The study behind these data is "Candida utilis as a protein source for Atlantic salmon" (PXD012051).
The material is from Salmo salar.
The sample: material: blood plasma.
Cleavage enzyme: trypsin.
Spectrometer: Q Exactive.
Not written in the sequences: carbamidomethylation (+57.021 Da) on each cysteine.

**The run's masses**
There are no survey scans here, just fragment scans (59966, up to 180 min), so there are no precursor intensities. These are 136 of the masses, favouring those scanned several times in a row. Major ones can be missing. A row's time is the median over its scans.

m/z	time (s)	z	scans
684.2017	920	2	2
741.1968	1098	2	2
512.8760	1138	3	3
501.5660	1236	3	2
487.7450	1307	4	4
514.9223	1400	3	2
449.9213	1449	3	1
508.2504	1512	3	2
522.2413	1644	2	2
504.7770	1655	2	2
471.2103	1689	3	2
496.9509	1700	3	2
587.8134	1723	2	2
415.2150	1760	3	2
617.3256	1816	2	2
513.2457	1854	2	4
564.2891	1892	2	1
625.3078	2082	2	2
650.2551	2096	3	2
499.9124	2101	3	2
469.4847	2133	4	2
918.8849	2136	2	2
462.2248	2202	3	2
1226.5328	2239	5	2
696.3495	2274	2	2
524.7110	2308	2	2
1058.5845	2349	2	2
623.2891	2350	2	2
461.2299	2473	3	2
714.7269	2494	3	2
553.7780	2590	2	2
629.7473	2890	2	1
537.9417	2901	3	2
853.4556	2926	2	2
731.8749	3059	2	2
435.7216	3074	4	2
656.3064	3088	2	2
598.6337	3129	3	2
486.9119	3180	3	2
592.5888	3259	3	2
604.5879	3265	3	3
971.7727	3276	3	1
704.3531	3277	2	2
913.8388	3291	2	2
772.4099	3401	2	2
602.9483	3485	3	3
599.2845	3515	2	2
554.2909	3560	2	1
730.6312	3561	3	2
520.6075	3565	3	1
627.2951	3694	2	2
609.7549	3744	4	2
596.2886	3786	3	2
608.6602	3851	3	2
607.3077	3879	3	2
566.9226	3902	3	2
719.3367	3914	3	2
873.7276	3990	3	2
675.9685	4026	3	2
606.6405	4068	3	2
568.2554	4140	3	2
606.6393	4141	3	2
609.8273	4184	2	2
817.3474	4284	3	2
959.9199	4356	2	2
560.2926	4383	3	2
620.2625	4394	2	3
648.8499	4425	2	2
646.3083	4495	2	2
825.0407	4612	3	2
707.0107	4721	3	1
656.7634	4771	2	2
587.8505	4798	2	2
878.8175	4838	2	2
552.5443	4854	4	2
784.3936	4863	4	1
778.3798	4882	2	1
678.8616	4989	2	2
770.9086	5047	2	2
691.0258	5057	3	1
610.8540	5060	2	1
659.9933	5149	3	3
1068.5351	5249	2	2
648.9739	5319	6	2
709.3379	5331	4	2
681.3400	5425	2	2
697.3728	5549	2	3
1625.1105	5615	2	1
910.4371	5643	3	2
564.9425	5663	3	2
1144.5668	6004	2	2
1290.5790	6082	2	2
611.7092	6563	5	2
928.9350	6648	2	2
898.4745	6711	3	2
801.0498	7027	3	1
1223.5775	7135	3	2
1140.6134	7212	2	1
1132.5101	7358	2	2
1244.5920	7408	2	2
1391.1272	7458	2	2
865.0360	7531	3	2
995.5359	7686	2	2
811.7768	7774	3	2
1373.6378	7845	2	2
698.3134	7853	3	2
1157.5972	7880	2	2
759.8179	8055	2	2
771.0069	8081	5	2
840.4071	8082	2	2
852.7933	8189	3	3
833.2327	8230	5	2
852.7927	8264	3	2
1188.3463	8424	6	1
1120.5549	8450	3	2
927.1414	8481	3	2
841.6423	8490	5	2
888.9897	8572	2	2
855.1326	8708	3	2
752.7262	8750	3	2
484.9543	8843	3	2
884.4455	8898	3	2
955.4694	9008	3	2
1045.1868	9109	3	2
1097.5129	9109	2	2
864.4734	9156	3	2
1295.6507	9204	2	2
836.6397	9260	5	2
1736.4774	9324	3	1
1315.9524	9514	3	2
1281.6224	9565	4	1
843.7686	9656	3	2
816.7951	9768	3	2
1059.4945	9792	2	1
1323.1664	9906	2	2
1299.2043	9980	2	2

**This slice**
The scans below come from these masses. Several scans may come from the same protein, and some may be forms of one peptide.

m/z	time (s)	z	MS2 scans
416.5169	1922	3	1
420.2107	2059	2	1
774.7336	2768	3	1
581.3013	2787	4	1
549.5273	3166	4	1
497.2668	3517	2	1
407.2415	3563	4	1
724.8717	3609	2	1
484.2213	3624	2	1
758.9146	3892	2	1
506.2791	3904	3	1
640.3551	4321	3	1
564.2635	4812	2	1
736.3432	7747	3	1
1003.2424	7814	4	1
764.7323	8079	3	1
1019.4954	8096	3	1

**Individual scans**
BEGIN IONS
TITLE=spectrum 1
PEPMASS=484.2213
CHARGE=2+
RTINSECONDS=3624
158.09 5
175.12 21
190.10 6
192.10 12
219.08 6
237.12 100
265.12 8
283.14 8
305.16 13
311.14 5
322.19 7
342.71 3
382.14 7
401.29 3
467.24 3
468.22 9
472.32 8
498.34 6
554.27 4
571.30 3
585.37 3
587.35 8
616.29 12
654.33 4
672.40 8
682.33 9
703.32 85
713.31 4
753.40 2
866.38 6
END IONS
Suggested sequence: TYSMYFR (confidence 0.99)
Peak assignments: 175.12 is y1, 322.19 is y2, 616.29 is y4, 703.32 is y5, 866.38 is y6, 265.12 is b2, 158.09 is y1-NH3, 305.16 is y2-NH3, 467.24 is y3-H2O, 468.22 is y3-NH3, 237.12 is a2, 219.08 is internal SM, 283.14 is internal YF-CO, 311.14 is internal YF, 382.14 is internal YSM

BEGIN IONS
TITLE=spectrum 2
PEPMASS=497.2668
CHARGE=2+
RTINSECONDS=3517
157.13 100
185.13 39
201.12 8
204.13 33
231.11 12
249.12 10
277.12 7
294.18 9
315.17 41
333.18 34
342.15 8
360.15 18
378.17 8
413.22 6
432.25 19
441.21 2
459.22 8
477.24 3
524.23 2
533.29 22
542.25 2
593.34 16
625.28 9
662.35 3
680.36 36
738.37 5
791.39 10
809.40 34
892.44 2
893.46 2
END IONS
Suggested sequence: ALEFTVEGK (confidence 0.99)
Peak assignments: 204.13 is y2, 333.18 is y3, 432.25 is y4, 533.29 is y5, 680.36 is y6, 809.40 is y7, 185.13 is b2, 315.17 is y3-H2O, 662.35 is y6-H2O, 791.39 is y7-H2O, 157.13 is a2, 201.12 is internal TV, 231.11 is internal FT-H2O, 249.12 is internal FT, 277.12 is internal EF, 360.15 is internal EFT-H2O, 378.17 is internal EFT, 477.24 is internal EFTV

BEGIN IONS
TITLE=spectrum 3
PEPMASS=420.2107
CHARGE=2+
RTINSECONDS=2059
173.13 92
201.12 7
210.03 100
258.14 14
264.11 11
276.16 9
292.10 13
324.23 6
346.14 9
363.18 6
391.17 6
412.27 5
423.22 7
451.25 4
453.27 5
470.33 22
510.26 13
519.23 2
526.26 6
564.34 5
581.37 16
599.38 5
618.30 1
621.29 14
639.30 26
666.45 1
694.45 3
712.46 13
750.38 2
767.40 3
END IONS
Suggested sequence: SIESFEK (confidence 0.95)
Peak assignments: 276.16 is y2, 423.22 is y3, 510.26 is y4, 639.30 is y5, 201.12 is b2, 258.14 is y2-H2O, 621.29 is y5-H2O, 173.13 is a2

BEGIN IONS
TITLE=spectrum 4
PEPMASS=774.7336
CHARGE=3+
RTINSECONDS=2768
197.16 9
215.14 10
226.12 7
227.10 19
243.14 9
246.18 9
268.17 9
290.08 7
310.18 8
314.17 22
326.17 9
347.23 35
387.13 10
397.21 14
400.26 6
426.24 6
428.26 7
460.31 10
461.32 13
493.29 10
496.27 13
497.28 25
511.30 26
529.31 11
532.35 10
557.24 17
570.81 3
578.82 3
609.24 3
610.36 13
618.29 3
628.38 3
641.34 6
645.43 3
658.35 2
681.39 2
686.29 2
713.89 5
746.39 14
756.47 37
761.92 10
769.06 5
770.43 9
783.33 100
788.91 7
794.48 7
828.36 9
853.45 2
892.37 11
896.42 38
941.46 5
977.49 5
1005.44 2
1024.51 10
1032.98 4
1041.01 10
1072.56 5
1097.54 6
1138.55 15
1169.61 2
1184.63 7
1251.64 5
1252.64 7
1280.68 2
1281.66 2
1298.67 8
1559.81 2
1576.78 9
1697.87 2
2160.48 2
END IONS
Suggested sequence: KIECSKPEVLNKLPECSYK (confidence 0.99)
Peak assignments: 310.18 is y2, 397.21 is y3, 557.24 is y4, 686.29 is y5, 783.33 is y6, 896.42 is y7, 1024.51 is y8, 1138.55 is y9, 1251.64 is y10, 1576.78 is y13, 788.91 is y13++, 1041.01 is y17++, 1097.54 is y18++, 618.29 is b5, 746.39 is b6, 1184.63 is b10, 1298.67 is b11, 713.89 is b12++, 770.43 is b13++, 1280.68 is b11-H2O, 1281.66 is b11-NH3, 641.34 is b11-NH3++, 761.92 is b13-NH3++, 769.06 is p-NH3+++, 215.14 is internal IE-CO, 227.10 is internal PE, 243.14 is internal IE, 290.08 is internal EC, 326.17 is internal PEV, 387.13 is internal PEC, 681.39 is internal PEVLNK, 1252.64 is y10 isotope

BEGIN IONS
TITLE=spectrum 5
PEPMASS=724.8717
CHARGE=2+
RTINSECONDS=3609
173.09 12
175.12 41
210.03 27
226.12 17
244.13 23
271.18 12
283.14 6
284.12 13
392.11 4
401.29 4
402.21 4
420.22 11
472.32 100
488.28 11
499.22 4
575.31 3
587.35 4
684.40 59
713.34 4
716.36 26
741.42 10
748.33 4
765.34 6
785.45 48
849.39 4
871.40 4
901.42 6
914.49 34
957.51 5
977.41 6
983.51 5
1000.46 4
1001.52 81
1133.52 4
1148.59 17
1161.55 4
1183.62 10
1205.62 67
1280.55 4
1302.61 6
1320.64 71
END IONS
Suggested sequence: KDGFSETPDALIR (confidence 0.99)
Peak assignments: 175.12 is y1, 401.29 is y3, 472.32 is y4, 587.35 is y5, 684.40 is y6, 785.45 is y7, 914.49 is y8, 1001.52 is y9, 1148.59 is y10, 1205.62 is y11, 1320.64 is y12, 244.13 is b2, 765.34 is b7, 977.41 is b9, 1161.55 is b11, 271.18 is y2-NH3, 983.51 is y9-H2O, 1302.61 is y12-H2O, 226.12 is b2-H2O, 283.14 is b3-H2O, 284.12 is b3-NH3, 716.36 is p-NH3++

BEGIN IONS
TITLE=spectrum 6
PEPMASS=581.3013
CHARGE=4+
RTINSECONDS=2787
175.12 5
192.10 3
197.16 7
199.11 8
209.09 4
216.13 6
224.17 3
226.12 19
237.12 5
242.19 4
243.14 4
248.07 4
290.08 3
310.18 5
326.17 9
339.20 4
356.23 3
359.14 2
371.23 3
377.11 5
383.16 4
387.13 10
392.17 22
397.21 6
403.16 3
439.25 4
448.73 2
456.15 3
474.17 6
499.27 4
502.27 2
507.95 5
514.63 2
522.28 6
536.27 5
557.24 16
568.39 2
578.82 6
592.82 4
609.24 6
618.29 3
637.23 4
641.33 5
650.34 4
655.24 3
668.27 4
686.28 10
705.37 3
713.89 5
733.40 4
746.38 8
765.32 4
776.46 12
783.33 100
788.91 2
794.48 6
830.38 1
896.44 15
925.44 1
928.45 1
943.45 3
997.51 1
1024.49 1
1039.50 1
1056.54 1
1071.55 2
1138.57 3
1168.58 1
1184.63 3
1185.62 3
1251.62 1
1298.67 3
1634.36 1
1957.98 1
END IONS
Same neutral mass as scan 4, at another charge and at about the same time. Shared peaks include scan 4's y2, y3, y4, y5, y6, y9, y10 and y13++.
Suggested sequence: KIECSKPEVLNKLPECSYK (confidence 0.99)
Peak assignments: 310.18 is y2, 397.21 is y3, 199.11 is y3++, 557.24 is y4, 686.28 is y5, 783.33 is y6, 392.17 is y6++, 1138.57 is y9, 1251.62 is y10, 788.91 is y13++, 242.19 is b2, 371.23 is b3, 618.29 is b5, 746.38 is b6, 1071.55 is b9, 536.27 is b9++, 1184.63 is b10, 592.82 is b10++, 1298.67 is b11, 713.89 is b12++, 668.27 is y5-H2O, 765.32 is y6-H2O, 224.17 is b2-H2O, 641.33 is b11-NH3++, 705.37 is b12-NH3++, 216.13 is internal SK, 243.14 is internal NK, 248.07 is internal CS, 290.08 is internal EC, 326.17 is internal PEV, 356.23 is internal LNK, 377.11 is internal ECS, 387.13 is internal PEC, 403.16 is internal IEC, 439.25 is internal PEVL, 474.17 is internal PECS, 637.23 is internal PECSY

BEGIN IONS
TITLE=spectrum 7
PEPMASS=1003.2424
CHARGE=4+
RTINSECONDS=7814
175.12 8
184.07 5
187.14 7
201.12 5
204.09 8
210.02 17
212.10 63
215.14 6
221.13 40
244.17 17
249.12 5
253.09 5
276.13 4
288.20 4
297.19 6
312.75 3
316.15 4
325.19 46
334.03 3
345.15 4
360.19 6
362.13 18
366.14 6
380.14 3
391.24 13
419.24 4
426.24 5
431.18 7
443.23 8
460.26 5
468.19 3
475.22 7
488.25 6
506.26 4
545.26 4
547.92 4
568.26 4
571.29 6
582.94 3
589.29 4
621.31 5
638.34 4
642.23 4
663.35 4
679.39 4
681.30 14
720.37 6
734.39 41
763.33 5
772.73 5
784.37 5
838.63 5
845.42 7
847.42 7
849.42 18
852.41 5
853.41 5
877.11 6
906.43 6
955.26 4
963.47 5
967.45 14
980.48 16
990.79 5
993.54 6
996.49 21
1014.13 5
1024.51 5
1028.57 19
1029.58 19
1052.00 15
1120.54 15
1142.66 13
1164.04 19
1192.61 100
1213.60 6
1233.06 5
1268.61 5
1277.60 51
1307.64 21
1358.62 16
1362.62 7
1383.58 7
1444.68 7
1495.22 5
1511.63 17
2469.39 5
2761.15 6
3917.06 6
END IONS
Suggested sequence: TFPNLYTLATGLYPESHGIVGNSMHDPVFDANFNLR with an M+2 precursor (confidence 0.85); or something unlisted (confidence 0.15)
Peak assignments: 175.12 is y1, 288.20 is y2, 663.35 is y5, 734.39 is y6, 849.42 is y7, 996.49 is y8, 1192.61 is y10, 1307.64 is y11, 1444.68 is y12, 1052.00 is y19++, 1120.54 is y20++, 1164.04 is y21++, 1358.62 is y24++, 249.12 is b2, 1268.61 is y23-NH3++, 221.13 is a2, 325.19 is internal PNL, 488.25 is internal PNLY, 589.29 is internal PNLYT

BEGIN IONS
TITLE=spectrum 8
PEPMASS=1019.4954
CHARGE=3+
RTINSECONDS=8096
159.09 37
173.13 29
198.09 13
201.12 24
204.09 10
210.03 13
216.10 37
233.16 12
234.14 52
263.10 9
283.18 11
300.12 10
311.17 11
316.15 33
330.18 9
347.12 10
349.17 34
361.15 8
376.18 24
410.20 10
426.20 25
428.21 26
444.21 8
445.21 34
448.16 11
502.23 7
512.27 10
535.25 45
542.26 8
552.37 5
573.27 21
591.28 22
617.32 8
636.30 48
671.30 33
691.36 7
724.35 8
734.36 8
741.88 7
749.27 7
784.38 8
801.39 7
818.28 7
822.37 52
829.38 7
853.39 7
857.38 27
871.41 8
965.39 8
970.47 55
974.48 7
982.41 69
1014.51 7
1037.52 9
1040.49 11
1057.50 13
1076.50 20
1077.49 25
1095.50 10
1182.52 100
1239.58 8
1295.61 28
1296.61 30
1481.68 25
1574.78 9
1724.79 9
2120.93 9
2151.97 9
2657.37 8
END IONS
Suggested sequence: GASLDFISLPDSKNEWISICWTWDSK with an M+1 precursor (confidence 0.99)
Peak assignments: 234.14 is y2, 349.17 is y3, 535.25 is y4, 636.30 is y5, 822.37 is y6, 982.41 is y7, 1095.50 is y8, 1182.52 is y9, 1295.61 is y10, 1481.68 is y11, 1724.79 is y13, 970.47 is y15++, 2151.97 is y17, 1076.50 is y17++, 216.10 is b3, 444.21 is b5, 591.28 is b6, 1574.78 is b15, 1037.52 is b19++, 965.39 is y7-NH3, 1077.49 is y8-H2O, 198.09 is b3-H2O, 311.17 is b4-H2O, 426.20 is b5-H2O, 573.27 is b6-H2O, 173.13 is internal SL-CO, 201.12 is internal SL, 263.10 is internal DF, 300.12 is internal PDS, 316.15 is internal SLD, 330.18 is internal SKN, 347.12 is internal CW, 361.15 is internal SIC, 376.18 is internal LDF, 428.21 is internal PDSK, 445.21 is internal DSKN, 448.16 is internal CWT, 542.26 is internal PDSKN, 671.30 is internal PDSKNE, 159.09 is Imm-W, 1296.61 is y10 isotope

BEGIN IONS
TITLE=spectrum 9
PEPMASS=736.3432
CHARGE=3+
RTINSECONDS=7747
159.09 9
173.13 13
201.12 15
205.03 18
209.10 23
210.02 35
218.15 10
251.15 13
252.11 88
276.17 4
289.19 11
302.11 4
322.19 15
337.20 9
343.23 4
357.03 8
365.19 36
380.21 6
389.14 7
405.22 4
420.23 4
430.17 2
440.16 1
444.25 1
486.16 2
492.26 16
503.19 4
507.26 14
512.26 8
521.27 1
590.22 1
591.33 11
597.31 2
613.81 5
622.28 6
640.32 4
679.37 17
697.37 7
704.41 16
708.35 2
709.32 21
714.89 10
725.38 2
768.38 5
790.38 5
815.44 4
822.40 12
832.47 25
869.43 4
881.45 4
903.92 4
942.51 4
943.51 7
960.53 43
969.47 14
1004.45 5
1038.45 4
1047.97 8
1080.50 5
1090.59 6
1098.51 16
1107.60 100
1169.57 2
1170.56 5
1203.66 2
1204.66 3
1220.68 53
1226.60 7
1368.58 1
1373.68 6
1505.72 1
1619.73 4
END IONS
Suggested sequence: ISNSWDMFKEFLSDSMAAK (confidence 0.99)
Peak assignments: 218.15 is y2, 289.19 is y3, 420.23 is y4, 507.26 is y5, 622.28 is y6, 709.32 is y7, 822.40 is y8, 969.47 is y9, 1098.51 is y10, 1226.60 is y11, 613.81 is y11++, 1373.68 is y12, 1619.73 is y14, 201.12 is b2, 1080.50 is y10-H2O, 1038.45 is y18-H2O++, 1368.58 is b11-NH3, 173.13 is a2, 389.14 is internal SWD, 503.19 is internal NSWD, 159.09 is Imm-W

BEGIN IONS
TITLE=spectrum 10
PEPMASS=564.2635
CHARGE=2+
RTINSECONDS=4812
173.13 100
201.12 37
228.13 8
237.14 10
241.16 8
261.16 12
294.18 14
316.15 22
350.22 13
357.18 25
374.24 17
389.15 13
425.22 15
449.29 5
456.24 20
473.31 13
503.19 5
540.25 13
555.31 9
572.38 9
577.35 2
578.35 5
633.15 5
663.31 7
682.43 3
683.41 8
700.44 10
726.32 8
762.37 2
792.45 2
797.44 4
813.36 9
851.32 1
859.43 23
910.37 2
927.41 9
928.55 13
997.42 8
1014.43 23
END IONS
Against scan 9, the neutral mass is about 1079.50 Da lighter. Recurring here: scan 9's b2. Shifted by that mass: that scan's y12 to 294.18 (y2 here), y14 to 540.25 (y4 here).
Suggested sequence: ISNSWDMFK (confidence 0.99)
Peak assignments: 294.18 is y2, 425.22 is y3, 540.25 is y4, 726.32 is y5, 813.36 is y6, 1014.43 is y8, 201.12 is b2, 910.37 is y7-NH3, 997.42 is y8-NH3, 173.13 is a2, 389.15 is internal SWD, 503.19 is internal NSWD
Likely interfering peptide: SIDIQVVLNK [z=2] - 261.16 is y2, 316.15 is b3, 374.24 is y3, 473.31 is y4, 572.38 is y5, 700.44 is y6, 928.55 is y8

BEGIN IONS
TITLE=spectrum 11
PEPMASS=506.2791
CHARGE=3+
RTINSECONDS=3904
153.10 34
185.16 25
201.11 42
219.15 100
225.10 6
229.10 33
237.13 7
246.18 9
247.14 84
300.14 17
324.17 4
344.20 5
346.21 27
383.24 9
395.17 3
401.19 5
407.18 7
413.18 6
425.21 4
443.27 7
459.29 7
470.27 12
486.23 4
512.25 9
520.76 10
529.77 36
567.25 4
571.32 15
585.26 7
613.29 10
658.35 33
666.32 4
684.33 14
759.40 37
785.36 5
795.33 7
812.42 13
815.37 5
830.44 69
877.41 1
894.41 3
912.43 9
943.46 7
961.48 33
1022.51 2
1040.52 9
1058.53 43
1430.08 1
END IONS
Suggested sequence: VFVIPMATSTSHVK (confidence 0.99)
Peak assignments: 246.18 is y2, 383.24 is y3, 470.27 is y4, 571.32 is y5, 658.35 is y6, 759.40 is y7, 830.44 is y8, 961.48 is y9, 1058.53 is y10, 529.77 is y10++, 247.14 is b2, 346.21 is b3, 459.29 is b4, 812.42 is y8-H2O, 943.46 is y9-H2O, 1040.52 is y10-H2O, 520.76 is y10-H2O++, 219.15 is a2, 201.11 is internal PM-CO, 225.10 is internal SH, 229.10 is internal PM, 237.13 is internal HV, 300.14 is internal PMA, 324.17 is internal SHV, 401.19 is internal PMAT, 413.18 is internal STSH, 425.21 is internal TSHV

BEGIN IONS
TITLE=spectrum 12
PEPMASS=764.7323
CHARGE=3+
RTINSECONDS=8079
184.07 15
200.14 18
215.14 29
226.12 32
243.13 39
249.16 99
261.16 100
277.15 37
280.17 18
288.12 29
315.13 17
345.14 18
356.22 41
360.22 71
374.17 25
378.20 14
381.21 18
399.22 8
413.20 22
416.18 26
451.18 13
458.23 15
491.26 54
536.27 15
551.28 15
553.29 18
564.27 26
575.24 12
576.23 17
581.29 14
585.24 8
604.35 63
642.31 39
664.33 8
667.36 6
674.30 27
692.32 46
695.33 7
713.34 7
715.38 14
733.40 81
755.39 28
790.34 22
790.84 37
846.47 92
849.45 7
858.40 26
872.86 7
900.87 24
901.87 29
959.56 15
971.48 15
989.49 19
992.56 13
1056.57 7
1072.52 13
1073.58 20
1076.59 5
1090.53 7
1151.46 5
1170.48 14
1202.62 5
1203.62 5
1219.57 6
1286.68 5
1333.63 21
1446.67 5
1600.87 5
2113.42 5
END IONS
Suggested sequence: YLTGEQPSLTENLLELMVNK (confidence 0.99)
Peak assignments: 261.16 is y2, 360.22 is y3, 491.26 is y4, 604.35 is y5, 733.40 is y6, 846.47 is y7, 959.56 is y8, 1073.58 is y9, 1202.62 is y10, 1600.87 is y14, 277.15 is b2, 378.20 is b3, 564.27 is b5, 692.32 is b6, 989.49 is b9, 1090.53 is b10, 1219.57 is b11, 1333.63 is b12, 715.38 is y6-H2O, 1056.57 is y9-NH3, 1286.68 is y11-NH3, 858.40 is b8-H2O, 971.48 is b9-H2O, 1072.52 is b10-H2O, 249.16 is a2, 536.27 is a5, 664.33 is a6, 215.14 is internal LT, 226.12 is internal QP, 243.13 is internal LE, 288.12 is internal TGE, 315.13 is internal GEQ, 345.14 is internal TEN, 356.22 is internal LLE, 374.17 is internal ELM, 399.22 is internal PSLT, 416.18 is internal TGEQ, 458.23 is internal LTEN, 642.31 is internal PSLTEN, 1203.62 is y10 isotope

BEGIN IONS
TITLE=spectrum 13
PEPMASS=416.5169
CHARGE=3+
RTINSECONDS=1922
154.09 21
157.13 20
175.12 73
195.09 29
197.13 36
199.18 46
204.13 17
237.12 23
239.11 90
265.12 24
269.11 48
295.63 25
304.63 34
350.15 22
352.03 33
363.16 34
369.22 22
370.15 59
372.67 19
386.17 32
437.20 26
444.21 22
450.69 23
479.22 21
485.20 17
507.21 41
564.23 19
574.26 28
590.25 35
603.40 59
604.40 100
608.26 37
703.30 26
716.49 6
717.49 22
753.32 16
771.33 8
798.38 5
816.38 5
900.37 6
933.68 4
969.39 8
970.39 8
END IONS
Suggested sequence: THMHTYESEI (confidence 0.99)
Peak assignments: 239.11 is b2, 370.15 is b3, 507.21 is b4, 608.26 is b5, 304.63 is b5++, 771.33 is b6, 386.17 is b6++, 900.37 is b7, 450.69 is b7++, 590.25 is b5-H2O, 295.63 is b5-H2O++, 753.32 is b6-H2O, 969.39 is b8-H2O, 485.20 is b8-H2O++, 479.22 is a4, 970.39 is b8-H2O isotope

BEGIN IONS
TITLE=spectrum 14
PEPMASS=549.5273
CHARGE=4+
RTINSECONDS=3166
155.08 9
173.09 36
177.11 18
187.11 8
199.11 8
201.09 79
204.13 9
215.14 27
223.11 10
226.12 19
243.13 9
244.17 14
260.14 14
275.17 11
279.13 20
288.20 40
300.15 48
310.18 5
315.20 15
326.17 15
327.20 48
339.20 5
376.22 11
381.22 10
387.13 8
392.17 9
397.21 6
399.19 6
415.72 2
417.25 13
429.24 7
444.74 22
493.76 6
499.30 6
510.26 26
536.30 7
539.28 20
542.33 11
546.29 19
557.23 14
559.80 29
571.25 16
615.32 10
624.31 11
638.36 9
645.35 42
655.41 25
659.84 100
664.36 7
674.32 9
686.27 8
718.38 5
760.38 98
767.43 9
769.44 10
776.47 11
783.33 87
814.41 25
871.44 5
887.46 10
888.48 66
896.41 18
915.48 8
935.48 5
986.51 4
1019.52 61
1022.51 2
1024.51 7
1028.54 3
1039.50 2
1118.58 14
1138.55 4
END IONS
Suggested sequence: IECSKPEVLNKLPECSYK with an M+1 precursor (confidence 0.98)
Peak assignments: 310.18 is y2, 397.21 is y3, 199.11 is y3++, 557.23 is y4, 686.27 is y5, 783.33 is y6, 392.17 is y6++, 896.41 is y7, 1024.51 is y8, 1138.55 is y9, 243.13 is b2, 887.46 is y15-H2O++, 215.14 is a2

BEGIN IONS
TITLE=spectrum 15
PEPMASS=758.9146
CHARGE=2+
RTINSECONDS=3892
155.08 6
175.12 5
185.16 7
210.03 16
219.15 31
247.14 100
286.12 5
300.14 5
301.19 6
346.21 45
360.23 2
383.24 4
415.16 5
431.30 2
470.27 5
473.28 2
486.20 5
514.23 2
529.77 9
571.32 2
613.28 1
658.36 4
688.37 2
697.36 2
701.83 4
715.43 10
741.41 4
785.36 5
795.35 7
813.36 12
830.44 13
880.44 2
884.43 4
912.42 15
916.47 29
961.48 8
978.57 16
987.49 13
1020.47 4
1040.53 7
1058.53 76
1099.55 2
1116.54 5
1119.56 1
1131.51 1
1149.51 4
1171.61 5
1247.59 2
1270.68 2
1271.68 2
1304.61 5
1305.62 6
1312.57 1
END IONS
Same neutral mass as scan 11, at another charge and at about the same time. Shared peaks include scan 11's y3, y4, y5, y6, y8, y9, y10 and y10++.
Suggested sequence: VFVIPMATSTSHVK (confidence 0.99)
Peak assignments: 383.24 is y3, 470.27 is y4, 571.32 is y5, 658.36 is y6, 830.44 is y8, 961.48 is y9, 1058.53 is y10, 529.77 is y10++, 1171.61 is y11, 1270.68 is y12, 247.14 is b2, 346.21 is b3, 1040.53 is y10-H2O, 219.15 is a2, 300.14 is internal PMA, 360.23 is internal FVI, 1271.68 is y12 isotope

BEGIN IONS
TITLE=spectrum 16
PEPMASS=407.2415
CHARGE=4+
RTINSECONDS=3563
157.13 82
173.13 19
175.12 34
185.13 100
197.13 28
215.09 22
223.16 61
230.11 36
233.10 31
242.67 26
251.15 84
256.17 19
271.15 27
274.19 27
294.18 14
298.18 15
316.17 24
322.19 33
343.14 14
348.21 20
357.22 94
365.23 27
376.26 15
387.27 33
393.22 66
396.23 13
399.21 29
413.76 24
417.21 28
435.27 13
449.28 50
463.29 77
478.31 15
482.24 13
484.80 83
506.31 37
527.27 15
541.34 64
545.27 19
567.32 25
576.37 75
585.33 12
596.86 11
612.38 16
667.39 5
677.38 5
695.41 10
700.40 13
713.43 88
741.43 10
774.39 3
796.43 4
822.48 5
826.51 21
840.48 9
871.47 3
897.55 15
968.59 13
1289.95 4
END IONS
Suggested sequence: LAMTQIAAIHISTKK (confidence 0.99)
Peak assignments: 376.26 is y3, 463.29 is y4, 576.37 is y5, 713.43 is y6, 357.22 is y6++, 826.51 is y7, 413.76 is y7++, 897.55 is y8, 449.28 is y8++, 968.59 is y9, 484.80 is y9++, 541.34 is y10++, 185.13 is b2, 316.17 is b3, 417.21 is b4, 545.27 is b5, 348.21 is y6-H2O++, 596.86 is y11-NH3++, 399.21 is b4-H2O, 527.27 is b5-H2O, 157.13 is a2, 215.09 is internal MT-H2O, 223.16 is internal IH-CO, 230.11 is internal TQ, 233.10 is internal MT, 251.15 is internal IH, 256.17 is internal IAA, 322.19 is internal AIH, 393.22 is internal AAIH

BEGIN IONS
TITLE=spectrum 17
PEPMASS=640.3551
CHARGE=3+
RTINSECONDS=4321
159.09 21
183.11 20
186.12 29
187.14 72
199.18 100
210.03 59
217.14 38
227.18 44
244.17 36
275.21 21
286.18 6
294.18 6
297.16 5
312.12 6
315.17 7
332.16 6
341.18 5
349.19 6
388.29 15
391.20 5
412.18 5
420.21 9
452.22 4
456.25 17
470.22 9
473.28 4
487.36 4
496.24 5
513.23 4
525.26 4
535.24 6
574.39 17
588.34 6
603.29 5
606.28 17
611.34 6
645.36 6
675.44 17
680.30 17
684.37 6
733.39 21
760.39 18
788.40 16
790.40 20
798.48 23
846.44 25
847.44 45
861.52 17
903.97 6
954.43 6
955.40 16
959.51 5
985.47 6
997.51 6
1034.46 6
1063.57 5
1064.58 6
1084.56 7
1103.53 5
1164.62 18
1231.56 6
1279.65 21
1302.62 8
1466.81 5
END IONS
Suggested sequence: IIVEGKDTSDWTSVLKK (confidence 0.99)
Peak assignments: 275.21 is y2, 388.29 is y3, 487.36 is y4, 574.39 is y5, 675.44 is y6, 861.52 is y7, 1063.57 is y9, 1164.62 is y10, 1279.65 is y11, 227.18 is b2, 959.51 is y8-NH3, 788.40 is y14-H2O++, 199.18 is a2, 297.16 is internal EGK-H2O, 315.17 is internal EGK, 159.09 is Imm-W, 1064.58 is y9 isotope

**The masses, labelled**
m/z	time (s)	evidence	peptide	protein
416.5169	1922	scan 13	THMHTYESEI	LOW QUALITY PROTEIN: ectonucleotide pyrophosphatase/phosphodiesterase family member 2-like (A0ABM3D1C0)
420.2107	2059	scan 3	SIESFEK	EGF-like domain-containing protein (A0A1S3S0Q1)
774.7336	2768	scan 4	KIECSKPEVLNKLPECSYK	EGF-like domain-containing protein (A0A1S3S0Q1)
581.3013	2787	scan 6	KIECSKPEVLNKLPECSYK	EGF-like domain-containing protein (A0A1S3S0Q1)
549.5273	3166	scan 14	IECSKPEVLNKLPECSYK with an M+1 precursor	EGF-like domain-containing protein (A0A1S3S0Q1)
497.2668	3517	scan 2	ALEFTVEGK	Pentraxin family member (P79905)
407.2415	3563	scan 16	LAMTQIAAIHISTKK	EGF-like domain-containing protein (A0A1S3S0Q1)
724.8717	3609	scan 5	KDGFSETPDALIR	EGF-like domain-containing protein (A0A1S3S0Q1)
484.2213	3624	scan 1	TYSMYFR	EGF-like domain-containing protein (A0A1S3S0Q1)
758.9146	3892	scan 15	VFVIPMATSTSHVK	Pentraxin family member (P79905)
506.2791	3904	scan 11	VFVIPMATSTSHVK	Pentraxin family member (P79905)
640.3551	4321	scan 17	IIVEGKDTSDWTSVLKK	EGF-like domain-containing protein (A0A1S3S0Q1)
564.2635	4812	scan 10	ISNSWDMFK	EGF-like domain-containing protein (A0A1S3S0Q1)
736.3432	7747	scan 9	ISNSWDMFKEFLSDSMAAK	EGF-like domain-containing protein (A0A1S3S0Q1)
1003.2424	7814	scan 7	TFPNLYTLATGLYPESHGIVGNSMHDPVFDANFNLR with an M+2 precursor	LOW QUALITY PROTEIN: ectonucleotide pyrophosphatase/phosphodiesterase family member 2-like (A0ABM3D1C0)
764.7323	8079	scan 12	YLTGEQPSLTENLLELMVNK	EGF-like domain-containing protein (A0A1S3S0Q1)
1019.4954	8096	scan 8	GASLDFISLPDSKNEWISICWTWDSK with an M+1 precursor	Pentraxin family member (P79905)

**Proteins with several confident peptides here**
- Scans 1, 3, 4, 5, 6, 9, 10, 12, 14, 16 and 17: 10 peptides of EGF-like domain-containing protein (LOC106606371, A0A1S3S0Q1). These scans cover residues 36-42, 49-65, 143-161, 192-211, 221-227, 370-388 and 399-425 of its 512 residues.
- Scans 2, 8, 11 and 15: 3 peptides of Pentraxin family member (LOC100136583, P79905). These scans cover residues 32-45, 101-126 and 213-221 of its 236 residues.
- Scans 7 and 13: 2 peptides of LOW QUALITY PROTEIN: ectonucleotide pyrophosphatase/phosphodiesterase family member 2-like (LOC106597885, A0ABM3D1C0). These scans cover residues 210-245 and 878-887 of its 887 residues.